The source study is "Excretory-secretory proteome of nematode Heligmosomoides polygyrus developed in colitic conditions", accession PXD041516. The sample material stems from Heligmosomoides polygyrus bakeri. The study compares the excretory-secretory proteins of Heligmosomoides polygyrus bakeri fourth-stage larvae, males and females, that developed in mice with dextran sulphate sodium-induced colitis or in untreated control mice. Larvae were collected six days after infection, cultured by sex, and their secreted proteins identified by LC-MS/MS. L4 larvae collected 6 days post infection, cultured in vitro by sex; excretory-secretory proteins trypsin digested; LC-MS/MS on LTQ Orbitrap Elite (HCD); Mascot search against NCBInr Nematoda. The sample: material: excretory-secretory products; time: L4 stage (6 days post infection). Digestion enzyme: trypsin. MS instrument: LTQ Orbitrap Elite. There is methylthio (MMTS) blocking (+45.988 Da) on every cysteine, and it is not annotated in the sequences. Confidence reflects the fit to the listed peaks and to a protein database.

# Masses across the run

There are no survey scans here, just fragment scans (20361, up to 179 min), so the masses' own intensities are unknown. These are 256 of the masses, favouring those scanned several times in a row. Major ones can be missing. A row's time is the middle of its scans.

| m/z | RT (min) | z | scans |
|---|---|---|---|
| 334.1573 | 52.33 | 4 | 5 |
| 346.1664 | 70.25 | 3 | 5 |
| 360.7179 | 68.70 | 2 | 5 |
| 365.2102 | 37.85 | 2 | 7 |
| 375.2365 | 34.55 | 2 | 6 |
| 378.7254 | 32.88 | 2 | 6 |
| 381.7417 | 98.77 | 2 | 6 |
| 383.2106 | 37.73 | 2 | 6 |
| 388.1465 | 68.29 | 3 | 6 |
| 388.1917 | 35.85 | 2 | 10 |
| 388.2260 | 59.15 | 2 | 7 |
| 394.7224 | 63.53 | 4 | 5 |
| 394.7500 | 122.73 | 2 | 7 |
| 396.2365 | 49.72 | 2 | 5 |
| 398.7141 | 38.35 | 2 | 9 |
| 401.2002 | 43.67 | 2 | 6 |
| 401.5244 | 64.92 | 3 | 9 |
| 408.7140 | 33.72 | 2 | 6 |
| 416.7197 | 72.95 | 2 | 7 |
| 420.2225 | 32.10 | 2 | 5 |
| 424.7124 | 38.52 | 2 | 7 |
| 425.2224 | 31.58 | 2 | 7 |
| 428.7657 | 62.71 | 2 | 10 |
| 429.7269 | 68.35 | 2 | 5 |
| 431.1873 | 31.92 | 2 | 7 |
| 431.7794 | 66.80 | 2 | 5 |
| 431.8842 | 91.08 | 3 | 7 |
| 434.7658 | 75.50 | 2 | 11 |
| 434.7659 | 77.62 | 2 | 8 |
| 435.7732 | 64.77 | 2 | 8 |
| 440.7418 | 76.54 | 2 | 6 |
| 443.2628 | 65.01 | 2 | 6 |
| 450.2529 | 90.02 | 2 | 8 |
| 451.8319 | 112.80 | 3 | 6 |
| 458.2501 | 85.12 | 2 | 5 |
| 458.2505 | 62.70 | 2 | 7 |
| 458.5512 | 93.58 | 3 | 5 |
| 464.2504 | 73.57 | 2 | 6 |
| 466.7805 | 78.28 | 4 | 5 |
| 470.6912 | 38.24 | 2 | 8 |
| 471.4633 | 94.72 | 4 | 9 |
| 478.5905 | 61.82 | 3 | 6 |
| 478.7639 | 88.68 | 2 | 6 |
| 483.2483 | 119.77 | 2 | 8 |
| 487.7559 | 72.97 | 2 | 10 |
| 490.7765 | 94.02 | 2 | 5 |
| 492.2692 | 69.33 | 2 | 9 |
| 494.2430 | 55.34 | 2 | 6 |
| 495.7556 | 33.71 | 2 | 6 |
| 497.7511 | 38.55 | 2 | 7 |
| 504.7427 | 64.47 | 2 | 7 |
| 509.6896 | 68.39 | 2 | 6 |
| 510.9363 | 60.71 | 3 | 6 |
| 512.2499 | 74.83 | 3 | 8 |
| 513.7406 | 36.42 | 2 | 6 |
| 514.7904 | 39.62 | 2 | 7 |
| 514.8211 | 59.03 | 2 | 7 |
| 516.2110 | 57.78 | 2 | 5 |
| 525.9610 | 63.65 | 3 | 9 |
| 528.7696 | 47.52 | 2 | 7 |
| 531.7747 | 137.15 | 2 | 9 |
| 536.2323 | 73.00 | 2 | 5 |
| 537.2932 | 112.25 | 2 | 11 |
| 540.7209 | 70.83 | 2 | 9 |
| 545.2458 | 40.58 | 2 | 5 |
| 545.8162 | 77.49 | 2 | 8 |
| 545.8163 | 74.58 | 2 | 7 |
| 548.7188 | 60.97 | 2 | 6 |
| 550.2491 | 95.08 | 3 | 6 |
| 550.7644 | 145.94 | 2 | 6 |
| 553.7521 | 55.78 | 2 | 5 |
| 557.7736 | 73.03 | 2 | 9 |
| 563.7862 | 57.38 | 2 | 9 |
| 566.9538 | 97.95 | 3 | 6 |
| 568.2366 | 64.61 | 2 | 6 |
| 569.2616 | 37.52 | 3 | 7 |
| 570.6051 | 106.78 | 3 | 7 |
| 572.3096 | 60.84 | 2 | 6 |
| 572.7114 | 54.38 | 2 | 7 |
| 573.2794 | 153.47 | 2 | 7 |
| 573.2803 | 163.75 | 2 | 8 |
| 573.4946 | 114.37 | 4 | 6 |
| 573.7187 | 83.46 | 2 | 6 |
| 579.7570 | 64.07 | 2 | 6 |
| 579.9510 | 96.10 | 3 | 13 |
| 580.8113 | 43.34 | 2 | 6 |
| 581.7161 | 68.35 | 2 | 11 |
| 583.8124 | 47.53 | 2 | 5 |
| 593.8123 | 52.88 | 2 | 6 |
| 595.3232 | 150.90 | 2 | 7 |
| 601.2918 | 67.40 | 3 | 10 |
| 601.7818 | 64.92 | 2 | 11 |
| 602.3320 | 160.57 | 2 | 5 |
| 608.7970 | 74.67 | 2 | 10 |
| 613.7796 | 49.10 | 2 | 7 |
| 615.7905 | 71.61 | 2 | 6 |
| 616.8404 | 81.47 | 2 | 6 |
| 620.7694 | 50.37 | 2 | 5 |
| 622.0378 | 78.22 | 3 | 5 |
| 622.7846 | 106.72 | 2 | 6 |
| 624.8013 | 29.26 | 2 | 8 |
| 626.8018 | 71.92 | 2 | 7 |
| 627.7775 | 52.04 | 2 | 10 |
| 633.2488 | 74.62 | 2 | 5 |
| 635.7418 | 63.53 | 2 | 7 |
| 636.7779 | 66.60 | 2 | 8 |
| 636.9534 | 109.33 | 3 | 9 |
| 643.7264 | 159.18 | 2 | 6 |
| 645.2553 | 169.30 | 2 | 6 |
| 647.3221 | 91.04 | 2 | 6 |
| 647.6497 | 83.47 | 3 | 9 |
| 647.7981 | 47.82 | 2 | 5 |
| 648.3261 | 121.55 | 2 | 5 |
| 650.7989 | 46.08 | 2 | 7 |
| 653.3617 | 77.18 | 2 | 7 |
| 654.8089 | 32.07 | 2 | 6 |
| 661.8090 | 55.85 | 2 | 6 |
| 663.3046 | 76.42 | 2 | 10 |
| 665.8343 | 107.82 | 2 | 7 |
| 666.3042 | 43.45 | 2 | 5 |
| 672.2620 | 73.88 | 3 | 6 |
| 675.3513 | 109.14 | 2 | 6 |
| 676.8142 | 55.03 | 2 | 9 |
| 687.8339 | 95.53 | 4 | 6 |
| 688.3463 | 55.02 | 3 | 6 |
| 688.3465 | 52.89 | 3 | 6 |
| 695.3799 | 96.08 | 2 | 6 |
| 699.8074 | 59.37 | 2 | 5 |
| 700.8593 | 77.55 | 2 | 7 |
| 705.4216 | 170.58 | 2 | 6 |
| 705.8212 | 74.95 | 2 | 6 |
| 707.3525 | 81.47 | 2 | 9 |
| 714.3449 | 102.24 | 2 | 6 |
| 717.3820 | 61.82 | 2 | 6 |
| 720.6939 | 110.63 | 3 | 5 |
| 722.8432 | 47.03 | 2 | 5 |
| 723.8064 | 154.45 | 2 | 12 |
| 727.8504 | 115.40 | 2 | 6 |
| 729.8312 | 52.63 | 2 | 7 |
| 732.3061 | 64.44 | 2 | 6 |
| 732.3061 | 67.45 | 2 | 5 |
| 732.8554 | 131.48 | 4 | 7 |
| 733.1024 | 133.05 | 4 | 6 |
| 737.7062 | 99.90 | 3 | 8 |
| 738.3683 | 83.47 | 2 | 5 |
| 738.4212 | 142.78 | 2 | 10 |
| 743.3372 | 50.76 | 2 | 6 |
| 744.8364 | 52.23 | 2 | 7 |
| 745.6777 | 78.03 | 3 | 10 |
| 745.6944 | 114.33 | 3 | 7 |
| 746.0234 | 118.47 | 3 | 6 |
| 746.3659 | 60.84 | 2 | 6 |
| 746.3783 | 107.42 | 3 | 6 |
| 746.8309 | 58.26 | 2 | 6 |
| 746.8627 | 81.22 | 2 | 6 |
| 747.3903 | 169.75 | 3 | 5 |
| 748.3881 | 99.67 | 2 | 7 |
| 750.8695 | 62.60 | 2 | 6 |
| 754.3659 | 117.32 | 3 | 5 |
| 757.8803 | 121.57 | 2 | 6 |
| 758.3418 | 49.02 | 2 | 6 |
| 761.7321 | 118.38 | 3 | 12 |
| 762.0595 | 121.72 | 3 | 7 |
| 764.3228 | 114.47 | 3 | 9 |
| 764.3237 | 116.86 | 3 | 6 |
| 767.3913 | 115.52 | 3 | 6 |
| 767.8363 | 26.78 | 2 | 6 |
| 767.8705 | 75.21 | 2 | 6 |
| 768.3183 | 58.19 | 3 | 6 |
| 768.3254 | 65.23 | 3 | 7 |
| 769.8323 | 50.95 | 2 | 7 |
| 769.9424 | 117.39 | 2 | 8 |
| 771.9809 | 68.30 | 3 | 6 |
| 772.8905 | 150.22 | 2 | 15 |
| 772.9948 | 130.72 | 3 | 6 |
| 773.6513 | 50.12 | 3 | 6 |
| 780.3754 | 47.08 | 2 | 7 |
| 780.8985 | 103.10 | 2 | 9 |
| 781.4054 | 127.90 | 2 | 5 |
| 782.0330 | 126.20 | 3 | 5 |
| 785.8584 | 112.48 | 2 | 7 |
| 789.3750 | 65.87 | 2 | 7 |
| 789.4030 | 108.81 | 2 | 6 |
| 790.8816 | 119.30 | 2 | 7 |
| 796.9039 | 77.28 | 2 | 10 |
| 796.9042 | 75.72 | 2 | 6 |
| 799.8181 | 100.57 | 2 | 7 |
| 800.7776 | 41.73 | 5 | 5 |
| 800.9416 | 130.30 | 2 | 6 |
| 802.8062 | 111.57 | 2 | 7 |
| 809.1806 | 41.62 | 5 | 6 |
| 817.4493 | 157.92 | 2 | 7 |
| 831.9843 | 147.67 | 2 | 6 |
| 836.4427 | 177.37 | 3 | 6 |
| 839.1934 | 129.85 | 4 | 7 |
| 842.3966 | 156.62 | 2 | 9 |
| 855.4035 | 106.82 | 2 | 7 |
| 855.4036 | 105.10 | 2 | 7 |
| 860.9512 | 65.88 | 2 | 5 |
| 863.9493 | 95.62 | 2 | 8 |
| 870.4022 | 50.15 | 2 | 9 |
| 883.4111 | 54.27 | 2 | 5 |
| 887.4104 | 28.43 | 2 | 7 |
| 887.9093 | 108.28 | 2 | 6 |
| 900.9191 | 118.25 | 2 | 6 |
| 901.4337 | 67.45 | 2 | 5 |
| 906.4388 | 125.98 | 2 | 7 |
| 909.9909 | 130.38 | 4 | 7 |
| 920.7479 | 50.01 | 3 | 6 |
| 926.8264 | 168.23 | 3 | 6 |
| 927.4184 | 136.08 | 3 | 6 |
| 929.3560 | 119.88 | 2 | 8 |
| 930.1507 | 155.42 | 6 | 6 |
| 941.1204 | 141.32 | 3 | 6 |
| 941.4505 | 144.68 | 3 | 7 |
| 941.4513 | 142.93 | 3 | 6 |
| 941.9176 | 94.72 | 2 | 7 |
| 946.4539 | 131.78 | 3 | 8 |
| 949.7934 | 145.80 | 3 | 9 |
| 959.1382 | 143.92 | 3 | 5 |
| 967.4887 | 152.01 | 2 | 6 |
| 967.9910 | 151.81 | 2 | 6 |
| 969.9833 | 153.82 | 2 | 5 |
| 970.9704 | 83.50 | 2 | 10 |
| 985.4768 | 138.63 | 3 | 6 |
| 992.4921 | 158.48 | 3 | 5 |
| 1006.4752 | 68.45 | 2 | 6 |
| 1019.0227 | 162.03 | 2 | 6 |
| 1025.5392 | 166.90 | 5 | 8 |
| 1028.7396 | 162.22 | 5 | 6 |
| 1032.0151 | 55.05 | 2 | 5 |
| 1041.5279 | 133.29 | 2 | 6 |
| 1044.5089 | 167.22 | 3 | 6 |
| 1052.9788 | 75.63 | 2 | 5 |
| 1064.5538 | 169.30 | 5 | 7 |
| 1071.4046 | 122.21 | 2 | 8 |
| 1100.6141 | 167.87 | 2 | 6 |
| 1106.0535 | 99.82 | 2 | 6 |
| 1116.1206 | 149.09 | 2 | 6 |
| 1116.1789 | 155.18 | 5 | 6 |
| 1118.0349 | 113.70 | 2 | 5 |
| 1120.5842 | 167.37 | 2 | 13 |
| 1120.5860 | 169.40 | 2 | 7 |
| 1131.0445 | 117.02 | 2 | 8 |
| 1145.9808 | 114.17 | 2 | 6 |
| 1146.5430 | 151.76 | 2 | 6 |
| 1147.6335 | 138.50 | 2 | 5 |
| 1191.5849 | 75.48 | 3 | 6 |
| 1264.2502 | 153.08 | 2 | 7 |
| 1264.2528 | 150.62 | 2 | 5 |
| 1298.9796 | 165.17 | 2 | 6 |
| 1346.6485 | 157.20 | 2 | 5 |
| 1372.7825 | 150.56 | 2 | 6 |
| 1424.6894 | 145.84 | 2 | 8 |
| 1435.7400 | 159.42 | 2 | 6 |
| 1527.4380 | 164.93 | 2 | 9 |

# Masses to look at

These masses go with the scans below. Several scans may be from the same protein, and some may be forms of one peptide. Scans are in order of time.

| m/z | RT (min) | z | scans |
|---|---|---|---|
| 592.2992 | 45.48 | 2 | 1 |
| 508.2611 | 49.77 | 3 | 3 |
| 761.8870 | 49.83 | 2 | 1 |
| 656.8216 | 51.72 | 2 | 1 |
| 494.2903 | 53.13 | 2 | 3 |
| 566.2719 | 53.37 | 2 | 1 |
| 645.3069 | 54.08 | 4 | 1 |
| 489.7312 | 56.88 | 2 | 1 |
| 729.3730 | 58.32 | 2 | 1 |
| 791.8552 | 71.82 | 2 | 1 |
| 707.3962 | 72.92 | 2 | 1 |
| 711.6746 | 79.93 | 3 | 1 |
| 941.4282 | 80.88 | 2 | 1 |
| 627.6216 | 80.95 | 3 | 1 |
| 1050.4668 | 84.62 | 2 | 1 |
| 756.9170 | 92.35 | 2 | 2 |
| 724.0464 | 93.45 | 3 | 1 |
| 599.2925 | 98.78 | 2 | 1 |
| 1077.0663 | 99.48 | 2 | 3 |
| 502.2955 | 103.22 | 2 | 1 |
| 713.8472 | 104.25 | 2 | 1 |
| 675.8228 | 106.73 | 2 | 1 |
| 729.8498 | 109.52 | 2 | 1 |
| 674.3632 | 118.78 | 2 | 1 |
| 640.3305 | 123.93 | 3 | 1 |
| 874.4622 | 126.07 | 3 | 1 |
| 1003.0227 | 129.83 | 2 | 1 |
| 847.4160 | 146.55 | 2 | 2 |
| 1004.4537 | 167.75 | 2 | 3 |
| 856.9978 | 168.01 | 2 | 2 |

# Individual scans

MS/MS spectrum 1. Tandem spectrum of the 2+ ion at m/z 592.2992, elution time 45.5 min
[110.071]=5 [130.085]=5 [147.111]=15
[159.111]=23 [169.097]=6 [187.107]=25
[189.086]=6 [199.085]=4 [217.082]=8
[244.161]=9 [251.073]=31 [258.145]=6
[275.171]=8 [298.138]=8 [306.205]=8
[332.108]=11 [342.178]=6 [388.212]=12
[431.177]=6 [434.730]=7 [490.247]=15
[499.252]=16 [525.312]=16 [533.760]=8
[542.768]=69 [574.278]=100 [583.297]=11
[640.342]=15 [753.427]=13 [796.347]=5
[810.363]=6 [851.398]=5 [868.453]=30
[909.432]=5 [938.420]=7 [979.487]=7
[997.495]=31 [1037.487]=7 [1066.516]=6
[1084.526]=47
Suggested sequence: VSEDLDHLQK (99%)
Ion assignments: immonium H (110.071), y1-NH3 (130.085), y1 (147.111), a2 (159.111), b2-H2O (169.097), b2 (187.107), SE-CO internal (189.086), SE internal (217.082), y2-NH3 (258.145), y2 (275.171), b3-H2O (298.138), SED internal (332.108), b4 (431.177), y7++ (434.730), y8-H2O++ (490.247), y8++ (499.252), y4 (525.312), y9-H2O++ (533.760), y9++ (542.768), precursor-H2O++ (583.297), y5 (640.342), y6 (753.427), b7 (796.347), y7 (868.453), b8 (909.432), y8-H2O (979.487), y8 (997.495), b9 (1037.487), y9-H2O (1066.516), y9 (1084.526)

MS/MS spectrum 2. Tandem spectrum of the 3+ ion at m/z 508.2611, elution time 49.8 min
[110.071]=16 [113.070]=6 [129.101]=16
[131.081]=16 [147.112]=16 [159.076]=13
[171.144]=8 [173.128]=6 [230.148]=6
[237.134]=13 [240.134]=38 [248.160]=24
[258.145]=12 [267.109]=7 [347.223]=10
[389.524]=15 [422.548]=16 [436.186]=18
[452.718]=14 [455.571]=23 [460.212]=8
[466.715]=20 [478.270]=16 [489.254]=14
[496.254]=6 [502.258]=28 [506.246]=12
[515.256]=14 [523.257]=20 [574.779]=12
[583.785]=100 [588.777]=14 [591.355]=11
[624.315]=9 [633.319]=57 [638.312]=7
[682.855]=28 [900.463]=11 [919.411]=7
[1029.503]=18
Suggested sequence: GTVVHEGDHLMVTK (99%)
Ion assignments: immonium H (110.071), y1-H2O (129.101), a2 (131.081), y1 (147.112), b2 (159.076), a3 (230.148), VH internal (237.134), b3-H2O (240.134), y2 (248.160), b3 (258.145), HE internal (267.109), y11+++ (422.548), y12+++ (455.571), b9++ (466.715), y4 (478.270), y13+++ (489.254), precursor-H2O+++ (502.258), y9-H2O++ (506.246), y9++ (515.256), b10++ (523.257), y10-H2O++ (574.779), y10++ (583.785), b11++ (588.777), y5 (591.355), y11-H2O++ (624.315), y11++ (633.319), b12++ (638.312), y12++ (682.855), y8 (900.463), y9 (1029.503)

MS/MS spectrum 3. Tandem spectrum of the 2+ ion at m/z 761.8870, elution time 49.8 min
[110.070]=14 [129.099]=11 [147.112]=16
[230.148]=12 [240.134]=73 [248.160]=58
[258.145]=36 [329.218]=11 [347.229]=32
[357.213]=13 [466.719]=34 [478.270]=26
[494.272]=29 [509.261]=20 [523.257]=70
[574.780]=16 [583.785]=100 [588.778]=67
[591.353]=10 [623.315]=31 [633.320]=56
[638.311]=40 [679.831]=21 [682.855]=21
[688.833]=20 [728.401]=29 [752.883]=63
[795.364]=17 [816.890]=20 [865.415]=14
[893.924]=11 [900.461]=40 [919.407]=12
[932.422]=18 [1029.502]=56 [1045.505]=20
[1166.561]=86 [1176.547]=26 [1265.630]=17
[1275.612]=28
Same neutral mass as scan 2, at another charge and at about the same time. The peaks in common include that scan's y2, y4, y5, y8, y9, y10++, y11++ and y12++.
Suggested sequence: GTVVHEGDHLMVTK (99%)
Ion assignments: immonium H (110.070), y1 (147.112), a3 (230.148), b3-H2O (240.134), y2 (248.160), b3 (258.145), y3-H2O (329.218), y3 (347.229), b4 (357.213), b9++ (466.719), y4 (478.270), b5 (494.272), b10++ (523.257), y10-H2O++ (574.780), y10++ (583.785), b11++ (588.778), y5 (591.353), b6 (623.315), y11++ (633.320), b12++ (638.311), b13-H2O++ (679.831), y12++ (682.855), b13++ (688.833), precursor-H2O++ (752.883), b8 (795.364), y8 (900.461), b9 (932.422), y9 (1029.502), b10 (1045.505), y10 (1166.561), b11 (1176.547), y11 (1265.630), b12 (1275.612)

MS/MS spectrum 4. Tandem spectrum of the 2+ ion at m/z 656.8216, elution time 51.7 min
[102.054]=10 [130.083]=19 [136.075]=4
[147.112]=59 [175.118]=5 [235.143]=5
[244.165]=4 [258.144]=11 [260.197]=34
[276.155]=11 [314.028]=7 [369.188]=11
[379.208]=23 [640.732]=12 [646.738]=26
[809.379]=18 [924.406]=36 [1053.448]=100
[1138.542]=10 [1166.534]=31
Suggested sequence: (+26.02)-RGEPLDDDEIK (65%); anything else (35%)
Ion assignments: immonium E (102.054), y1 (147.112), y2 (260.197), b3 (369.188), b7 (809.379), b8 (924.406), b9 (1053.448), a10 (1138.542), b10 (1166.534)

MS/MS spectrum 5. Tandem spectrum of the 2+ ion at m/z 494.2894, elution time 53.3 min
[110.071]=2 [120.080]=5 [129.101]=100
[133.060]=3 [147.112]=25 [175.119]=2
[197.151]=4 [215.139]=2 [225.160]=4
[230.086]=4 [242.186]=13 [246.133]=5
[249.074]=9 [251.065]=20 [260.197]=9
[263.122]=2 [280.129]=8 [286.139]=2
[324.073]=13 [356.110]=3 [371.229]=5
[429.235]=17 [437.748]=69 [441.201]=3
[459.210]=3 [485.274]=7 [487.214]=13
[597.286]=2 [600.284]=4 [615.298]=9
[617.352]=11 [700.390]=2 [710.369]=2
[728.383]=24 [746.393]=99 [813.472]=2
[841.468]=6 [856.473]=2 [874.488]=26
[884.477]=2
Suggested sequence: LKEEDLIK (65%); IKEEDLIK (30%)
Ion assignments, taking the likeliest candidate: y1-H2O (129.101), y1 (147.112), b2-NH3 (225.160), b2 (242.186), y2 (260.197), b3 (371.229), y7-NH3++ (429.235), y7++ (437.748), b5-H2O (597.286), b5 (615.298), y5 (617.352), a6 (700.390), b6-H2O (710.369), b6 (728.383), y6 (746.393), a7 (813.472), b7 (841.468), y7-H2O (856.473), y7 (874.488)

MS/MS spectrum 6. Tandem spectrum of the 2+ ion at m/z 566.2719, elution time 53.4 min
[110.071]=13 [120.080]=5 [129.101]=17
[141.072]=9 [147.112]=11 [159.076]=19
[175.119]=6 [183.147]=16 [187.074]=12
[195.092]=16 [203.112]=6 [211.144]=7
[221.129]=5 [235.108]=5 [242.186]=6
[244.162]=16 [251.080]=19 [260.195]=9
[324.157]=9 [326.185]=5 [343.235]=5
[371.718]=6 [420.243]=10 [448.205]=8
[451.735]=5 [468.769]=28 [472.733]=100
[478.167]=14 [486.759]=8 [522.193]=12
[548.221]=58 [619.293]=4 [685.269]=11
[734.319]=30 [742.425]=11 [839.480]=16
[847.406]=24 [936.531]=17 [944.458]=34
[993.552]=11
Suggested sequence: GEPLDDDEIK at M+1 (90%)
Ion assignments: y1-H2O (129.101), y1 (147.112), a2 (159.076), b2 (187.074), y2-H2O (242.186), y2 (260.195), y8++ (472.733), y5 (619.293), PLDDDE internal (685.269), y6 (734.319), y7 (847.406), y8 (944.458)

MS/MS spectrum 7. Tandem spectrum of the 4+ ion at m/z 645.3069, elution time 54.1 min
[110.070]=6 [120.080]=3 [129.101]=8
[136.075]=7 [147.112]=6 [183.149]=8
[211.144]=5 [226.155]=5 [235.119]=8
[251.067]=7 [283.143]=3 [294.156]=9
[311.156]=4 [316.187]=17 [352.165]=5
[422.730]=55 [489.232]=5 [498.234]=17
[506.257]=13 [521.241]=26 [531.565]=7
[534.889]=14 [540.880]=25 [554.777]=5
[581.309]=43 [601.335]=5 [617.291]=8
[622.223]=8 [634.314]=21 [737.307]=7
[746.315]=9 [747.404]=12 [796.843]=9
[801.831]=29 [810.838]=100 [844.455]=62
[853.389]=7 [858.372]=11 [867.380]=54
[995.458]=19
Suggested sequence: HPEYDHERPDQSEIPLQSGTNK at M+1 (90%)
Ion assignments: immonium H (110.070), y1-H2O (129.101), immonium Y (136.075), y1 (147.112), IP-CO internal (183.149), IP internal (211.144), b2 (235.119), y8++ (422.730), y5-NH3 (489.232), ERPD internal (498.234), y5 (506.257), y6-NH3 (617.291), y6 (634.314), b12-H2O++ (737.307), b12++ (746.315), y7 (747.404), b13-H2O++ (801.831), b13++ (810.838), y8 (844.455), b14-H2O++ (858.372), b14++ (867.380)

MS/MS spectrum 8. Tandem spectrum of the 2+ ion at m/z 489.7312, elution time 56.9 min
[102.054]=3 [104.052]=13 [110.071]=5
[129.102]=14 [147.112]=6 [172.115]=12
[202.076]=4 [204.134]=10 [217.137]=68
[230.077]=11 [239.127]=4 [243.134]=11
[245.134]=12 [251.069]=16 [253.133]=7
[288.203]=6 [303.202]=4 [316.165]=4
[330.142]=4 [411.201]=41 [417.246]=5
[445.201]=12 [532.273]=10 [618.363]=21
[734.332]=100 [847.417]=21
Suggested sequence: MLSDDELR (99%)
Ion assignments: immonium E (102.054), immonium M (104.052), a2 (217.137), EL internal (243.134), b2 (245.134), y2 (288.203), y3 (417.246), y4 (532.273), y6 (734.332), y7 (847.417)

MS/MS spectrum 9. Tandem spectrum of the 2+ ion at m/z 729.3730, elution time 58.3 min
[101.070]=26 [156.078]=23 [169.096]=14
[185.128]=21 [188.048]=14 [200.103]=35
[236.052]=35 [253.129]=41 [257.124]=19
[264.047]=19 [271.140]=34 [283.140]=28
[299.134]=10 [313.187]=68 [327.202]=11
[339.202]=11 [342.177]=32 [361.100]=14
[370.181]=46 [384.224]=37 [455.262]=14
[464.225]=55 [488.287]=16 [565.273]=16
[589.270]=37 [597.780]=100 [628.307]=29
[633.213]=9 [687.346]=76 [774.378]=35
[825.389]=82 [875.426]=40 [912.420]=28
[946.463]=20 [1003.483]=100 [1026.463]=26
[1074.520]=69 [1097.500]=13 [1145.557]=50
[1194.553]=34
Suggested sequence: IAQAAGATSPGYLTH (99%)
Ion assignments: immonium Q (101.070), y1 (156.078), b2 (185.128), AQ internal (200.103), y2 (257.124), AQA internal (271.140), b3 (313.187), AQAA internal (342.177), b4 (384.224), b5 (455.262), y13-H2O++ (628.307), y6 (687.346), y7 (774.378), y8 (875.426), y9 (946.463), y10 (1003.483), y11 (1074.520), y12 (1145.557)

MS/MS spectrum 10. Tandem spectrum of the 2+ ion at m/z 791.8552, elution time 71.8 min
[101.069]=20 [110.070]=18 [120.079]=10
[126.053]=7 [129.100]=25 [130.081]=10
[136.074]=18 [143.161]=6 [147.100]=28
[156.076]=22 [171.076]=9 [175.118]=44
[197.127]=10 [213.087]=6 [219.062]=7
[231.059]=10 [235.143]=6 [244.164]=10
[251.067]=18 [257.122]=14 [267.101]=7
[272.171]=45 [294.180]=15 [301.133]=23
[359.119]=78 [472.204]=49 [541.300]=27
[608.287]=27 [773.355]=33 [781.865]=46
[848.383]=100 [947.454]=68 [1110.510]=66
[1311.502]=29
Suggested sequence: DDQLYVGGHGMAYR at M+1 (80%); anything else (20%)
Ion assignments: immonium Q (101.069), immonium H (110.070), immonium Y (136.074), y1 (175.118), b2 (231.059), b3 (359.119), b4 (472.204), b7-H2O (773.355), b8 (848.383), y9 (947.454), y10 (1110.510)

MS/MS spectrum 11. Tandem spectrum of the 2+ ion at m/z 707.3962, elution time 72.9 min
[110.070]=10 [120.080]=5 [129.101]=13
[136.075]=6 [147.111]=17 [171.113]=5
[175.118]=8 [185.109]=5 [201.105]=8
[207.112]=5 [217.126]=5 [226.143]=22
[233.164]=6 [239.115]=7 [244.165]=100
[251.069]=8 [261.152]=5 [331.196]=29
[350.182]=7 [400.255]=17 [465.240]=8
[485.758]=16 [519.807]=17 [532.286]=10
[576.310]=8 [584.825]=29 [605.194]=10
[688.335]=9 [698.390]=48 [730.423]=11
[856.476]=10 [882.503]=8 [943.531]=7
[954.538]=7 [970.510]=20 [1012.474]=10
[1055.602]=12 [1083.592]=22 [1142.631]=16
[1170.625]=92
Suggested sequence: IFDRPINNLSPK (99%)
Ion assignments: immonium F (120.080), y1-H2O (129.101), y1 (147.111), a2 (233.164), y2 (244.165), y3 (331.196), b8++ (485.758), y9++ (519.807), b4 (532.286), precursor-H2O++ (698.390), y8 (882.503), b8 (970.510), a9 (1055.602), b9 (1083.592), a10 (1142.631), b10 (1170.625)

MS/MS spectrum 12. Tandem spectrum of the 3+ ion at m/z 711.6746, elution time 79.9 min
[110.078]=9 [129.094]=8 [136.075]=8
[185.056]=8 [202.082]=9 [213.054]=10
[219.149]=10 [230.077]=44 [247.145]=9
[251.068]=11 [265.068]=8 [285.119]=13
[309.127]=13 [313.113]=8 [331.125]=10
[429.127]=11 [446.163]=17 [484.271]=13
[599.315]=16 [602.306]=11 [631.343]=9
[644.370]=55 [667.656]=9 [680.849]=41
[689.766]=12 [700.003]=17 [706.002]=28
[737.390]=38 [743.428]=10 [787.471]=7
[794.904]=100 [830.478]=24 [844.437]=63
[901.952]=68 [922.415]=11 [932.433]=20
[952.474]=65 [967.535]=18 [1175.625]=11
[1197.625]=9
Suggested sequence: DNTDVDIYTEHSVPTTVAR (99%)
Ion assignments: immonium Y (136.075), a2 (202.082), b2-NH3 (213.054), b2 (230.077), b3-H2O (313.113), b3 (331.125), b4-NH3 (429.127), y9++ (484.271), y11++ (599.315), y6 (644.370), y12++ (680.849), precursor-NH3+++ (706.002), y13++ (737.390), y14++ (794.904), y8 (830.478), y15++ (844.437), y16++ (901.952), y17++ (952.474), y9 (967.535), y11 (1197.625)

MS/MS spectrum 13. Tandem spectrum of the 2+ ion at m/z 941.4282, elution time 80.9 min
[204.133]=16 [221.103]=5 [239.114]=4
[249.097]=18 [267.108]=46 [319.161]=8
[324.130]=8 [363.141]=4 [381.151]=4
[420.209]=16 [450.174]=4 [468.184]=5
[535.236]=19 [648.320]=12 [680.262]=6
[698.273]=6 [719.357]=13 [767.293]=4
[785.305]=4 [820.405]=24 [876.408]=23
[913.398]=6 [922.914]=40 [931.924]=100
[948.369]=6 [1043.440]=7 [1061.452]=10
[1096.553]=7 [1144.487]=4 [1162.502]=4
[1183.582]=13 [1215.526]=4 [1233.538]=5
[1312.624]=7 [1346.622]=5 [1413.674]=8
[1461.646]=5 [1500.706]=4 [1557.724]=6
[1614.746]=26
Suggested sequence: EHGGSTESYITALDTDGK at M+1 (99%)
Ion assignments: y2 (204.133), a2 (239.114), b2-H2O (249.097), b2 (267.108), y3 (319.161), b3 (324.130), b4-H2O (363.141), b4 (381.151), y4 (420.209), b5-H2O (450.174), b5 (468.184), y5 (535.236), y6 (648.320), b7-H2O (680.262), b7 (698.273), y7 (719.357), b8-H2O (767.293), b8 (785.305), y8 (820.405), y17++ (876.408), precursor-H2O++ (931.924), b9 (948.369), b10-H2O (1043.440), b10 (1061.452), y10 (1096.553), b11-H2O (1144.487), b11 (1162.502), y11 (1183.582), b12-H2O (1215.526), b12 (1233.538), y12 (1312.624), b13 (1346.622), y13 (1413.674), b14 (1461.646), y14 (1500.706), y15 (1557.724), y16 (1614.746)

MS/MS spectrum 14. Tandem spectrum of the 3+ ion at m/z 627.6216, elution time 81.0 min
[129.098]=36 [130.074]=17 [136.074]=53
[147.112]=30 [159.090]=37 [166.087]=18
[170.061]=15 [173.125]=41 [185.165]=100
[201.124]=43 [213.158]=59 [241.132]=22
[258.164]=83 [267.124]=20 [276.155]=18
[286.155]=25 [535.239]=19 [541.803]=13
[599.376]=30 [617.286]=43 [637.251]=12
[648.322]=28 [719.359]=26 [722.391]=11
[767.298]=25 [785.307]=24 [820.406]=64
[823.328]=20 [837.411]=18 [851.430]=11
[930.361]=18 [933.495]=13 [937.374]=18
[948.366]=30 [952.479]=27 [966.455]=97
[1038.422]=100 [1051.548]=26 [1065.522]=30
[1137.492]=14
Suggested sequence: EHGGSTESYITALDTDGK (90%)
Ion assignments: immonium Y (136.074), y1 (147.112), y5 (535.239), y6 (648.322), y7 (719.359), b8-H2O (767.298), b8 (785.307), y8 (820.406), b9-H2O (930.361), y9 (933.495), b9 (948.366)

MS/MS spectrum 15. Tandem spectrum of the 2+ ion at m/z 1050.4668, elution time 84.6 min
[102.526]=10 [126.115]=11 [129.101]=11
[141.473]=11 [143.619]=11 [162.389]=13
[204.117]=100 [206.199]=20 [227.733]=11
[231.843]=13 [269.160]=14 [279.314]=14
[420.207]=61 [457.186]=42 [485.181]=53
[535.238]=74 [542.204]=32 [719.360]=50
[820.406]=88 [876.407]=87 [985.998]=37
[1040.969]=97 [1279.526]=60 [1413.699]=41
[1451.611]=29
Suggested sequence: SMEHGGSTESYITALDTDGK at M+1 (90%)
Ion assignments: y4 (420.207), a4 (457.186), b4 (485.181), y5 (535.238), b5 (542.204), y7 (719.360), y8 (820.406), y17++ (876.407), precursor-H2O++ (1040.969), b12 (1279.526), b14 (1451.611)

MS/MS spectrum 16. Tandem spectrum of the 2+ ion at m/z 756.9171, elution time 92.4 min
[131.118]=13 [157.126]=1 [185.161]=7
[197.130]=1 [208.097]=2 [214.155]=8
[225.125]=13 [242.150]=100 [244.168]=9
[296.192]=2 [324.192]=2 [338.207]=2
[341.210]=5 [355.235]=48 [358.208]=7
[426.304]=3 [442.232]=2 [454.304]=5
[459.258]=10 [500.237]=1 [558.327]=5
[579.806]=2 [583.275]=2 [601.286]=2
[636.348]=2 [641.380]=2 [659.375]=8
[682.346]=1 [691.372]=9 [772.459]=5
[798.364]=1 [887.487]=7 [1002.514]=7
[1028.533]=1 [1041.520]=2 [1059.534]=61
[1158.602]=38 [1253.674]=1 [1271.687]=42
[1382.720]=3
Suggested sequence: IQLVGDDLTVTNPK (99%)
Ion assignments: a2 (214.155), b2-NH3 (225.125), b2 (242.150), y2 (244.168), b3-NH3 (338.207), b3 (355.235), y3 (358.208), y4-NH3 (442.232), b4 (454.304), y4 (459.258), y5 (558.327), y11++ (579.806), y12++ (636.348), y6 (659.375), y13-H2O++ (691.372), y7 (772.459), y8 (887.487), y9 (1002.514), y10-H2O (1041.520), y10 (1059.534), y11 (1158.602), y12-H2O (1253.674), y12 (1271.687), y13-NH3 (1382.720)

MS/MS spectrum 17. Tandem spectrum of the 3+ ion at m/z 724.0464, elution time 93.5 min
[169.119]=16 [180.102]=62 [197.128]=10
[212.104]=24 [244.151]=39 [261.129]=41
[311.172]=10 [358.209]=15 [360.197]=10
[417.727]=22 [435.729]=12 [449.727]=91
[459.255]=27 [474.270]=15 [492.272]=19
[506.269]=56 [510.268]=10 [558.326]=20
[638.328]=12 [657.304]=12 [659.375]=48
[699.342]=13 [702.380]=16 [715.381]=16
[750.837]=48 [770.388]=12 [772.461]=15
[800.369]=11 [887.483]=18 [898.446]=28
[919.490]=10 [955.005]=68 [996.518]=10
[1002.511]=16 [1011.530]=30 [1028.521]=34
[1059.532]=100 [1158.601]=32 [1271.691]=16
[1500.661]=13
Suggested sequence: LM(+15.99)ASTHIQLVGDDLTVTNPK at M+1 (99%)
Ion assignments: b2-CH4SO (197.128), NP internal (212.104), b2 (261.129), y3 (358.209), y8-NH3++ (435.729), b8++ (449.727), y4 (459.255), b9++ (506.269), y5 (558.326), b6 (657.304), y6 (659.375), b13++ (699.342), precursor-CH4SO+++ (702.380), b7 (770.388), y7 (772.461), y8 (887.483), b8 (898.446), y17++ (919.490), y18++ (955.005), y19-CH4SO++ (996.518), y9 (1002.511), b9 (1011.530), y19++ (1028.521), y10 (1059.532), y11 (1158.601), y12 (1271.691)

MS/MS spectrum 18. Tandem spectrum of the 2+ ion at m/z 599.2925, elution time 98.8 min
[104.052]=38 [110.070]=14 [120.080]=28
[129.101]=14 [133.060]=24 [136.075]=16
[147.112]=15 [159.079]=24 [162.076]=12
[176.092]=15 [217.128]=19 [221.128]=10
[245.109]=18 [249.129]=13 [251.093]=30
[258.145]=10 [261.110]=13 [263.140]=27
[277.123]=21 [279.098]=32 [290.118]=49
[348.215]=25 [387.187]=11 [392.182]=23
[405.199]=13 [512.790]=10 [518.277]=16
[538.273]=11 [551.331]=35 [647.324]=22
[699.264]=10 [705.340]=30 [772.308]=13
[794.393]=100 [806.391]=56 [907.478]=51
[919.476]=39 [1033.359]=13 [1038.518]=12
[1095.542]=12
Suggested sequence: TGMIFEIEEK at M+1 (90%)
Ion assignments: immonium M (104.052), immonium F (120.080), y1-H2O (129.101), y1 (147.112), b2 (159.079), y2-H2O (258.145), b3 (290.118), y3-H2O (387.187), y3 (405.199), y4 (518.277), y5 (647.324), y6 (794.393), y7 (907.478), y8 (1038.518), y9 (1095.542)

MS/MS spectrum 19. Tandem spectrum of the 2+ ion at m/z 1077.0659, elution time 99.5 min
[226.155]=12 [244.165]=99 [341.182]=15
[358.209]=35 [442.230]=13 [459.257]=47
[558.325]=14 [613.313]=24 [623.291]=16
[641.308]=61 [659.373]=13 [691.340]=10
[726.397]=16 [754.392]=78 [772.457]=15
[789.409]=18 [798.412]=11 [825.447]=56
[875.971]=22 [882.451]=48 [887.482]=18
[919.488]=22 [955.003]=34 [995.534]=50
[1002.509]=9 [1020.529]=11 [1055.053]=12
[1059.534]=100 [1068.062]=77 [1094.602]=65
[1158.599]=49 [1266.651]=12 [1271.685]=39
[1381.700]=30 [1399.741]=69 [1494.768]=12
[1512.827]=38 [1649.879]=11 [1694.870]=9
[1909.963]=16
Against scan 16, the neutral mass is about 640.30 Da heavier. Shared peaks include that scan's y5, y6, y7, y8, y9, y10, y11 and y12. Shifted by that mass: scan 16's b2 to 882.451 (b8 here), b3 to 995.534 (b9 here), b4 to 1094.602 (b10 here).
Suggested sequence: LMASTHIQLVGDDLTVTNPK (99%)
Ion assignments: y2-H2O (226.155), y2 (244.165), y3-NH3 (341.182), y3 (358.209), y4-NH3 (442.230), y4 (459.257), y5 (558.325), a6 (613.313), b6-H2O (623.291), b6 (641.308), y6 (659.373), b13++ (691.340), a7 (726.397), b7 (754.392), y7 (772.457), b15-H2O++ (789.409), b15++ (798.412), y15++ (825.447), y16++ (875.971), b8 (882.451), y8 (887.482), y17++ (919.488), y18++ (955.003), b9 (995.534), y9 (1002.509), y19++ (1020.529), y10 (1059.534), precursor-H2O++ (1068.062), b10 (1094.602), y11 (1158.599), b12 (1266.651), y12 (1271.685), y13 (1399.741), b14 (1494.768), y14 (1512.827), y15 (1649.879), b16 (1694.870), b18 (1909.963)

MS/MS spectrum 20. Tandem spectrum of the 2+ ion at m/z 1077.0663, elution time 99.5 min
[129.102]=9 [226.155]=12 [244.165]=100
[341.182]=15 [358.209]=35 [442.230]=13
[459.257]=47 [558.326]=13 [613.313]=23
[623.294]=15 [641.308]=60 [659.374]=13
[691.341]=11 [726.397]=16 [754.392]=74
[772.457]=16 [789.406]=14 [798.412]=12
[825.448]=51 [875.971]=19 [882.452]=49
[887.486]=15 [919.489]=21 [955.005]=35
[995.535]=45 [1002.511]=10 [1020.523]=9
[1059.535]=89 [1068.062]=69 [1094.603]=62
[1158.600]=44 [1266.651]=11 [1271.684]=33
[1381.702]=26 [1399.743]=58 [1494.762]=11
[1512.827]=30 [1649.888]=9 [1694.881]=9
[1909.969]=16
The same precursor as scan 19 and at about the same time. Recurring here: that scan's y13, y14, y15, y15++, y16++, y17++, y18++ and y19++.
Suggested sequence: LMASTHIQLVGDDLTVTNPK (99%)
Ion assignments: y1-H2O (129.102), y2-H2O (226.155), y2 (244.165), y3-NH3 (341.182), y3 (358.209), y4-NH3 (442.230), y4 (459.257), y5 (558.326), a6 (613.313), b6-H2O (623.294), b6 (641.308), y6 (659.374), b13++ (691.341), a7 (726.397), b7 (754.392), y7 (772.457), b15-H2O++ (789.406), b15++ (798.412), y15++ (825.448), y16++ (875.971), b8 (882.452), y8 (887.486), y17++ (919.489), y18++ (955.005), b9 (995.535), y9 (1002.511), y19++ (1020.523), y10 (1059.535), precursor-H2O++ (1068.062), b10 (1094.603), y11 (1158.600), b12 (1266.651), y12 (1271.684), y13 (1399.743), b14 (1494.762), y14 (1512.827), y15 (1649.888), b16 (1694.881), b18 (1909.969)

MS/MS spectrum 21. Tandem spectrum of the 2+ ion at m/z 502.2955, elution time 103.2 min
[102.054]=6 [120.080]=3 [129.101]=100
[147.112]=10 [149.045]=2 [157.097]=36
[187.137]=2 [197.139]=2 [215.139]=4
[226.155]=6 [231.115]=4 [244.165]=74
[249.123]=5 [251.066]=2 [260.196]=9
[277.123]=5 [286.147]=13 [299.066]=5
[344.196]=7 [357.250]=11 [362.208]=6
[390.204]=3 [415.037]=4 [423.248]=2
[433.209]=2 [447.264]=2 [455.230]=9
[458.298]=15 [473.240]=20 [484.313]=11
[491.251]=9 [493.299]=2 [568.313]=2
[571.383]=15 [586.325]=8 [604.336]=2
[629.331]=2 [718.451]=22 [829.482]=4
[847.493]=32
Suggested sequence: GVEFLTIPK (99%)
Ion assignments: immonium E (102.054), immonium F (120.080), a2 (129.101), y1 (147.112), b2 (157.097), LT internal (215.139), y2-H2O (226.155), y2 (244.165), FLT-H2O internal (344.196), y3 (357.250), FLT internal (362.208), EFL internal (390.204), b4 (433.209), y4 (458.298), EFLT internal (491.251), y5 (571.383), b6-H2O (629.331), y6 (718.451), y7-H2O (829.482), y7 (847.493)

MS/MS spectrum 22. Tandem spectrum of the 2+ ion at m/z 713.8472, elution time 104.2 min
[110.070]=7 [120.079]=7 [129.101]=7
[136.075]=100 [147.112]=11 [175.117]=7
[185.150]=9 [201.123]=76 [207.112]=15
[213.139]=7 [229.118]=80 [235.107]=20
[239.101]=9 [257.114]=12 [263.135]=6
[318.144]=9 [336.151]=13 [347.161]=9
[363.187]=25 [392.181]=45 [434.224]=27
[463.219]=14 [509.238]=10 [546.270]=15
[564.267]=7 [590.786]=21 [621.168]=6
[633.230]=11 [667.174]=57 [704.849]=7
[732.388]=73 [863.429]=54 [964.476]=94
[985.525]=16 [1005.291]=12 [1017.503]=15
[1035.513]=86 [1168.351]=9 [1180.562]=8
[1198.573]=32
Suggested sequence: DLYATMGQIASEK (99%)
Ion assignments: y1-H2O (129.101), immonium Y (136.075), y1 (147.112), a2 (201.123), YA-CO internal (207.112), b2 (229.118), YA internal (235.107), y3 (363.187), b3 (392.181), y4 (434.224), b4 (463.219), b5 (564.267), y11-H2O++ (590.786), y7 (732.388), y8 (863.429), y9 (964.476), y10-H2O (1017.503), y10 (1035.513), y11-H2O (1180.562), y11 (1198.573)

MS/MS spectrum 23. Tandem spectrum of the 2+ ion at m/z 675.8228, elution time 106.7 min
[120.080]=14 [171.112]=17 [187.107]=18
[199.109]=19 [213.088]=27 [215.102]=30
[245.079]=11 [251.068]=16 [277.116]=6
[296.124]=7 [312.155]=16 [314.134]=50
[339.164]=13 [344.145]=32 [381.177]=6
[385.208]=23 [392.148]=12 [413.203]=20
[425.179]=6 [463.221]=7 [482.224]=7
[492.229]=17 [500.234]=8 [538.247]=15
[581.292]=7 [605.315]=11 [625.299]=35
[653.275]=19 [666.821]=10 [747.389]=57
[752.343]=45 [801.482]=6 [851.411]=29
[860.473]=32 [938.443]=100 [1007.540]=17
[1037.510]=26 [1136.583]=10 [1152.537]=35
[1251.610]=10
Suggested sequence: TPDVSVVDLTCR (99%)
Ion assignments: a2 (171.112), VS internal (187.107), b2 (199.109), PD internal (213.088), DV internal (215.102), b3-H2O (296.124), PDV internal (312.155), b3 (314.134), a4 (385.208), b4 (413.203), b5-H2O (482.224), b5 (500.234), y4 (538.247), b6-H2O (581.292), y11++ (625.299), y5 (653.275), precursor-H2O++ (666.821), y6 (752.343), y7 (851.411), y8 (938.443), y9 (1037.510), y10 (1152.537)

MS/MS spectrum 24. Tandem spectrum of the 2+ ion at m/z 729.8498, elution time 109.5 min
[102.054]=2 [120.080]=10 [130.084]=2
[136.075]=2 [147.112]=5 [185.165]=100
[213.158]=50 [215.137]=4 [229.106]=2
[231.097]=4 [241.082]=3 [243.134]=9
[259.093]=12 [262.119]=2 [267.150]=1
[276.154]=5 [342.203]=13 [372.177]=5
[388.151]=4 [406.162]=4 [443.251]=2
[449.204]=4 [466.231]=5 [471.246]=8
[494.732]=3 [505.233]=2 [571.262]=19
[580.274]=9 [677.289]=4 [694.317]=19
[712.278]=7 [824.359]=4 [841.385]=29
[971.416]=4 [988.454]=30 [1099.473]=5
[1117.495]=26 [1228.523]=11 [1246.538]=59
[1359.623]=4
Suggested sequence: unidentified

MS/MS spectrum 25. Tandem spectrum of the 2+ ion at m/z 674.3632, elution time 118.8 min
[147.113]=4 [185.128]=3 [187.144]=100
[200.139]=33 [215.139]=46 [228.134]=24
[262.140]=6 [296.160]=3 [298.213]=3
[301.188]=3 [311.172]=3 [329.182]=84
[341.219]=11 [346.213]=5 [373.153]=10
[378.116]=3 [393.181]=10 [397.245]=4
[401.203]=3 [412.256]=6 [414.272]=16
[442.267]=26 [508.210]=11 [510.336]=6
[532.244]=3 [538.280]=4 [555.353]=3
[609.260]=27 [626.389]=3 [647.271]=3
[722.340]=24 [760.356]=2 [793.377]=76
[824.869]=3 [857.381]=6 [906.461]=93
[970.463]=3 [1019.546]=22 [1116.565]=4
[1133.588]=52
Suggested sequence: TLNIIAITDMDK (99%)
Ion assignments: y1 (147.113), IA internal (185.128), a2 (187.144), LN-CO internal (200.139), b2 (215.139), LN internal (228.134), y2 (262.140), IIA internal (298.213), a3 (301.188), b3-H2O (311.172), b3 (329.182), LNI internal (341.219), y3 (393.181), AITD internal (401.203), NIIA internal (412.256), a4 (414.272), b4 (442.267), y4 (508.210), b5 (555.353), y5 (609.260), b6 (626.389), y6 (722.340), y7 (793.377), y8 (906.461), y9 (1019.546), y10-NH3 (1116.565), y10 (1133.588)

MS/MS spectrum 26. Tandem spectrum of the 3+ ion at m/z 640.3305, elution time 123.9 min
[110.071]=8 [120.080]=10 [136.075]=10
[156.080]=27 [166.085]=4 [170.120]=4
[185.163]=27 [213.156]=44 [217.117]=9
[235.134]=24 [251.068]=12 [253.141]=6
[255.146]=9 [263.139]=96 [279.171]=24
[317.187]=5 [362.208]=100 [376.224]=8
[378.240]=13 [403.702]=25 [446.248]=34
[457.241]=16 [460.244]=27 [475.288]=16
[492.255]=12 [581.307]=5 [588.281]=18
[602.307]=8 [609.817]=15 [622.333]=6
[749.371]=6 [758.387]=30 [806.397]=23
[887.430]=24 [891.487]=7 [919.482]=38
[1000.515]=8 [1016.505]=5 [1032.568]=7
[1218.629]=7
Suggested sequence: VIHDHFGIIEGLMTTVH (99%)
Ion assignments: immonium H (110.071), immonium F (120.080), y1 (156.080), a2 (185.163), y2 (255.146), b7++ (403.702), y4 (457.241), b8++ (460.244), b10++ (581.307), y5 (588.281), b5 (602.307), b11++ (609.817), b6 (749.371), y7 (758.387), b7 (806.397), y8 (887.430), a8 (891.487), b8 (919.482), y9 (1000.515), b9 (1032.568), b11 (1218.629)

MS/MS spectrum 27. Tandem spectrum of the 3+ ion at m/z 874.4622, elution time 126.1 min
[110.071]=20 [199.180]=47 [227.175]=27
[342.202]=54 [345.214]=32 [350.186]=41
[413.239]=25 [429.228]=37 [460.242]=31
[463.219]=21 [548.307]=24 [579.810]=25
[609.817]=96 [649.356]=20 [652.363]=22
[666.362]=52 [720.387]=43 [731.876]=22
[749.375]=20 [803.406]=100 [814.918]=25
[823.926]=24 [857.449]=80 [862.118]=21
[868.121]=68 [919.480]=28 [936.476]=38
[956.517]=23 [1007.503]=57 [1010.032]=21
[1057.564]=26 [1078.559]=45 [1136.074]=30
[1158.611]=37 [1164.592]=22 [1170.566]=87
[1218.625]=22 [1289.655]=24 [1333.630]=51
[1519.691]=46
Suggested sequence: VIHDHFGIIEGLMTTVHATTATQK at M+1 (90%)
Ion assignments: immonium H (110.071), II-CO internal (199.180), II internal (227.175), GIIE internal (413.239), y8++ (429.228), b8++ (460.242), y5 (548.307), y11++ (579.810), b11++ (609.817), y6 (649.356), b12++ (666.362), y7 (720.387), b13++ (731.876), b6 (749.375), y22+++ (803.406), b15-H2O++ (823.926), y8 (857.449), precursor-H2O+++ (868.121), b8 (919.480), y9 (956.517), y19++ (1010.032), y10 (1057.564), y20++ (1078.559), y21++ (1136.074), y11 (1158.611), b22-H2O++ (1164.592), b11 (1218.625), y12 (1289.655)

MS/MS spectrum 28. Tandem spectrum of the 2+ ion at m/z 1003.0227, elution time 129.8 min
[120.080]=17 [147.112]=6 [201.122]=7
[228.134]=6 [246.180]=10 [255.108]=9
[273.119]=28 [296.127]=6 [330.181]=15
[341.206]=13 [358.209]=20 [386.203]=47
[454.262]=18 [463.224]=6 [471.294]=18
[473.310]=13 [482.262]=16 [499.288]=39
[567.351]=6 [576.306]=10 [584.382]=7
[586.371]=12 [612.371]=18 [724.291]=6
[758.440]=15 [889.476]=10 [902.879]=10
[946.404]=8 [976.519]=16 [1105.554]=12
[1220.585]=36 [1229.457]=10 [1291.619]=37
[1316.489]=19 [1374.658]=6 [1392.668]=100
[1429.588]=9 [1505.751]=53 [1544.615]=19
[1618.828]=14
Suggested sequence: GTNLLITADESMGDIQVVK at M+1 (99%)
Ion assignments: y1 (147.112), NL internal (228.134), y2 (246.180), b3-H2O (255.108), b3 (273.119), a4 (358.209), b4 (386.203), a5 (471.294), y4 (473.310), b5-NH3 (482.262), b5 (499.288), b6 (612.371), y7 (758.440), y8 (889.476), y9 (976.519), y10 (1105.554), y11 (1220.585), y12 (1291.619), y13-H2O (1374.658), y13 (1392.668), y14 (1505.751), y15 (1618.828)

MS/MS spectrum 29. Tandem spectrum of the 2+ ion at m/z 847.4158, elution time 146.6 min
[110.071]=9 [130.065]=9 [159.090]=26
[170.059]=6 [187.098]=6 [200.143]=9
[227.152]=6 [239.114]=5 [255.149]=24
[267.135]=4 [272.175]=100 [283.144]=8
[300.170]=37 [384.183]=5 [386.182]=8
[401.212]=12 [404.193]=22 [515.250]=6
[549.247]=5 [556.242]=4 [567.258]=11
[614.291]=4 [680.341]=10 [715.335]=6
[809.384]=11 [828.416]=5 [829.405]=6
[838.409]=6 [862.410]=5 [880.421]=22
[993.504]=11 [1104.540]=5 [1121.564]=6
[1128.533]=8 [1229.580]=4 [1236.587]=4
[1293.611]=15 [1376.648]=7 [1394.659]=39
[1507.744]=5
Suggested sequence: WLTGDQLAELYHTF (99%)
Ion assignments: immonium H (110.071), immonium W (159.090), HT internal (239.114), y2 (267.135), a2 (272.175), b2 (300.170), y3-H2O (386.182), y3 (404.193), y4-H2O (549.247), y4 (567.258), y5 (680.341), y6 (809.384), precursor-H2O++ (838.409), y7-H2O (862.410), y7 (880.421), y8 (993.504), y9-NH3 (1104.540), y9 (1121.564), y10 (1236.587), y11 (1293.611), y12-H2O (1376.648), y12 (1394.659), y13 (1507.744)

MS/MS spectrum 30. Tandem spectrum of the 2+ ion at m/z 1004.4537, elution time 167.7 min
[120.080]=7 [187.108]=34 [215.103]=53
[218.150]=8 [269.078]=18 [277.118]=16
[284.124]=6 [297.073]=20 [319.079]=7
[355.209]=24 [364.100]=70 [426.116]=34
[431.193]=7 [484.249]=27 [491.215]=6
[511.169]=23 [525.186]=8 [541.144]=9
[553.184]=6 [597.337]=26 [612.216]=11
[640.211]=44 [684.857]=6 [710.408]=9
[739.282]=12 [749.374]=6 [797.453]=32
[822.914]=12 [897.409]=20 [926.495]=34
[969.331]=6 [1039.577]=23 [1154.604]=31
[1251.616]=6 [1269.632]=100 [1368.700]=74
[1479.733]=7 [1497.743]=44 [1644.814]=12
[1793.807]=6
Suggested sequence: DVCFEVDDLESIIEHAK (99%)
Ion assignments: immonium F (120.080), a2 (187.108), b2 (215.103), y2 (218.150), CF-CO internal (269.078), FE internal (277.118), CF internal (297.073), y3 (355.209), b3 (364.100), CFE internal (426.116), y4 (484.249), FEVD internal (491.215), b4 (511.169), VCFE internal (525.186), y5 (597.337), a5 (612.216), b5 (640.211), y12++ (684.857), b6 (739.282), y13++ (749.374), y7 (797.453), y14++ (822.914), y15++ (897.409), y8 (926.495), b8 (969.331), y9 (1039.577), y10 (1154.604), y11-H2O (1251.616), y11 (1269.632), y12 (1368.700), y13-H2O (1479.733), y13 (1497.743), y14 (1644.814), y15 (1793.807)

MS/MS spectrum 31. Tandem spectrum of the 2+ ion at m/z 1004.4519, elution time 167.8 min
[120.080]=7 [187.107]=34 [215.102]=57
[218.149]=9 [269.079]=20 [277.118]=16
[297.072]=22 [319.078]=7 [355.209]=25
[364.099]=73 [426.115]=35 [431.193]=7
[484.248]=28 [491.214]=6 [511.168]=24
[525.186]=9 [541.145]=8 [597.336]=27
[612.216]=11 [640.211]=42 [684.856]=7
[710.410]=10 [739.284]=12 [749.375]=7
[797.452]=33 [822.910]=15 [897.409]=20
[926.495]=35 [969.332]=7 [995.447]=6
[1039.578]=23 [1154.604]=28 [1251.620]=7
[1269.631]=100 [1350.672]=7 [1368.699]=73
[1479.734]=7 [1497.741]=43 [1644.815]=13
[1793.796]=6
Same precursor as scan 30 and at about the same time. Recurring here: that scan's y12, y12++, y13, y13++, y14, y14++, y15 and y15++.
Suggested sequence: DVCFEVDDLESIIEHAK (99%)
Ion assignments: immonium F (120.080), a2 (187.107), b2 (215.102), y2 (218.149), CF-CO internal (269.079), FE internal (277.118), CF internal (297.072), y3 (355.209), b3 (364.099), CFE internal (426.115), y4 (484.248), FEVD internal (491.214), b4 (511.168), VCFE internal (525.186), y5 (597.336), a5 (612.216), b5 (640.211), y12++ (684.856), b6 (739.284), y13++ (749.375), y7 (797.452), y14++ (822.910), y15++ (897.409), y8 (926.495), b8 (969.332), precursor-H2O++ (995.447), y9 (1039.578), y10 (1154.604), y11-H2O (1251.620), y11 (1269.631), y12 (1368.699), y13-H2O (1479.734), y13 (1497.741), y14 (1644.815), y15 (1793.796)

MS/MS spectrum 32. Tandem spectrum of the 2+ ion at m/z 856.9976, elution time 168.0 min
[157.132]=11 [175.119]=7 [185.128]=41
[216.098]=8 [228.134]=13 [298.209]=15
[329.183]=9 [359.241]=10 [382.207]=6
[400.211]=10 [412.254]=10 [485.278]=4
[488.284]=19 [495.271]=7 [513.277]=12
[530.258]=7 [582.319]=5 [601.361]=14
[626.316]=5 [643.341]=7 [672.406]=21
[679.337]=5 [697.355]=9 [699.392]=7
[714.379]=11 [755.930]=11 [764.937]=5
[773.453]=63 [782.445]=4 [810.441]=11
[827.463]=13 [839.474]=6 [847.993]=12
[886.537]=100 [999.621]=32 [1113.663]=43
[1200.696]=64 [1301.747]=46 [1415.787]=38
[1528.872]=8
Suggested sequence: IALNTSNIITAIEALR (99%)
Ion assignments: a2 (157.132), y1 (175.119), b2 (185.128), NT internal (216.098), LN internal (228.134), LNT internal (329.183), y3 (359.241), b4 (412.254), y4 (488.284), b6-H2O (582.319), y6 (672.406), b7-NH3 (697.355), y13-H2O++ (699.392), b7 (714.379), y14-H2O++ (755.930), y14++ (764.937), y7 (773.453), b8-NH3 (810.441), b8 (827.463), precursor-H2O++ (847.993), y8 (886.537), y9 (999.621), y10 (1113.663), y11 (1200.696), y12 (1301.747), y13 (1415.787), y14 (1528.872)

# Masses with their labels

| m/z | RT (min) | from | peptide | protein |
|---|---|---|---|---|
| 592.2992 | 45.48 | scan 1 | VSEDLDHLQK | 4-hydroxyphenylpyruvate dioxygenase (A0A183FN18) |
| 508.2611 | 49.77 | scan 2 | GTVVHEGDHLMVTK | Glyceraldehyde-3-phosphate dehydrogenase (A0A3P7XJP6) |
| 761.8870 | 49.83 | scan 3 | GTVVHEGDHLMVTK | Glyceraldehyde-3-phosphate dehydrogenase (A0A3P7XJP6) |
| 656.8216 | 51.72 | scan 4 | (+26.02)-RGEPLDDDEIK (uncertain) | EF-hand domain-containing protein (A0A183FHT1), if the peptide is right |
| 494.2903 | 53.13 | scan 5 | LKEEDLIK (I or L uncertain) | EF-hand domain-containing protein (A0A183FHT1) |
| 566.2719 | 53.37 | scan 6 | GEPLDDDEIK at M+1 | EF-hand domain-containing protein (A0A183FHT1) |
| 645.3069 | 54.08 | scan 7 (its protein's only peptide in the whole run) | HPEYDHERPDQSEIPLQSGTNK at M+1 | Calponin-like protein OV9M (A0A183FUZ1) (rests on one peptide) |
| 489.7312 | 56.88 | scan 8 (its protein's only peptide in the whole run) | MLSDDELR | Tyrosinase_Cu-bd domain-containing protein (A0A183GMM4) (rests on one peptide) |
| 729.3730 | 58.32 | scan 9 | IAQAAGATSPGYLTH | apy-1.2 |
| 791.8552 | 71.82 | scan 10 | DDQLYVGGHGMAYR at M+1 (uncertain) | apy-1.2, if the peptide is right |
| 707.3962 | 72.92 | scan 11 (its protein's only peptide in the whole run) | IFDRPINNLSPK | Uncharacterized protein (A0A183F7E1) (rests on one peptide) |
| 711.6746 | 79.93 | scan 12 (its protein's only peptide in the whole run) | DNTDVDIYTEHSVPTTVAR | WD_REPEATS_REGION domain-containing protein (A0A183GC65) (rests on one peptide) |
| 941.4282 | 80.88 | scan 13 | EHGGSTESYITALDTDGK at M+1 | apy-1.2 |
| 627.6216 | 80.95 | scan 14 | EHGGSTESYITALDTDGK | apy-1.2 |
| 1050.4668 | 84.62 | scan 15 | SMEHGGSTESYITALDTDGK at M+1 | apy-1.2 |
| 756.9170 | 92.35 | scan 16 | IQLVGDDLTVTNPK | Enolase (A0A183GB30) |
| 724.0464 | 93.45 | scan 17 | LM(+15.99)ASTHIQLVGDDLTVTNPK at M+1 | Enolase (A0A183GB30) |
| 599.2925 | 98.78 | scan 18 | TGMIFEIEEK at M+1 | a variant or close relative of apy-1.2 |
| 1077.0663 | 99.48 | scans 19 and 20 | LMASTHIQLVGDDLTVTNPK | Enolase (A0A183GB30) |
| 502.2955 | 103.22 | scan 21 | GVEFLTIPK | 4-hydroxyphenylpyruvate dioxygenase (A0A183FN18) |
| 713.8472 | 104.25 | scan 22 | DLYATMGQIASEK | a variant or close relative of EF-hand domain-containing protein (A0A183FHT1) |
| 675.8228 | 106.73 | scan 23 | TPDVSVVDLTCR | Glyceraldehyde-3-phosphate dehydrogenase (A0A3P7XJP6) |
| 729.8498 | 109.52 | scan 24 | unlabelled | - |
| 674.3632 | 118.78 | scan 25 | TLNIIAITDMDK | apy-1.2 |
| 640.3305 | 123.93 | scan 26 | VIHDHFGIIEGLMTTVH | Glyceraldehyde-3-phosphate dehydrogenase (A0A3P7XJP6) |
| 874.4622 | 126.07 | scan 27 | VIHDHFGIIEGLMTTVHATTATQK at M+1 | Glyceraldehyde-3-phosphate dehydrogenase (A0A3P7XJP6) |
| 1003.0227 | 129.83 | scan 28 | GTNLLITADESMGDIQVVK at M+1 | apy-1.2 |
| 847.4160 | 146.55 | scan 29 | WLTGDQLAELYHTF | Enolase (A0A183GB30) |
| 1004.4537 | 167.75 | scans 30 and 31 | DVCFEVDDLESIIEHAK | 4-hydroxyphenylpyruvate dioxygenase (A0A183FN18) |
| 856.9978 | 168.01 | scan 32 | IALNTSNIITAIEALR | 4-hydroxyphenylpyruvate dioxygenase (A0A183FN18) |

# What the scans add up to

- Scans 1, 21, 30, 31 and 32: 4 peptides of 4-hydroxyphenylpyruvate dioxygenase (HPBE_LOCUS8849, A0A183FN18). These scans cover residues 87-103, 252-267, 270-278 and 295-304 of its 378 residues.
- Scans 2, 3, 23, 26 and 27: 4 peptides of Glyceraldehyde-3-phosphate dehydrogenase (HPBE_LOCUS4042, A0A3P7XJP6). These scans cover residues 58-71, 169-192 and 243-254 of its 341 residues.
- Scans 5, 6 and 22: 3 peptides of EF-hand domain-containing protein (HPBE_LOCUS6372, A0A183FHT1) or of its close relatives. Scan 4 may belong here too.
- Scans 9, 13, 14, 15, 18, 25 and 28: 6 peptides of Apyrase-1 isoform 2 (apy-1.2, G4WZX5) or of its close relatives. Scan 10 may belong here too.
- Scans 16, 17, 19, 20 and 29: 3 peptides of Enolase (HPBE_LOCUS19274, A0A183GB30). These scans cover residues 240-253 and 277-296 of its 402 residues.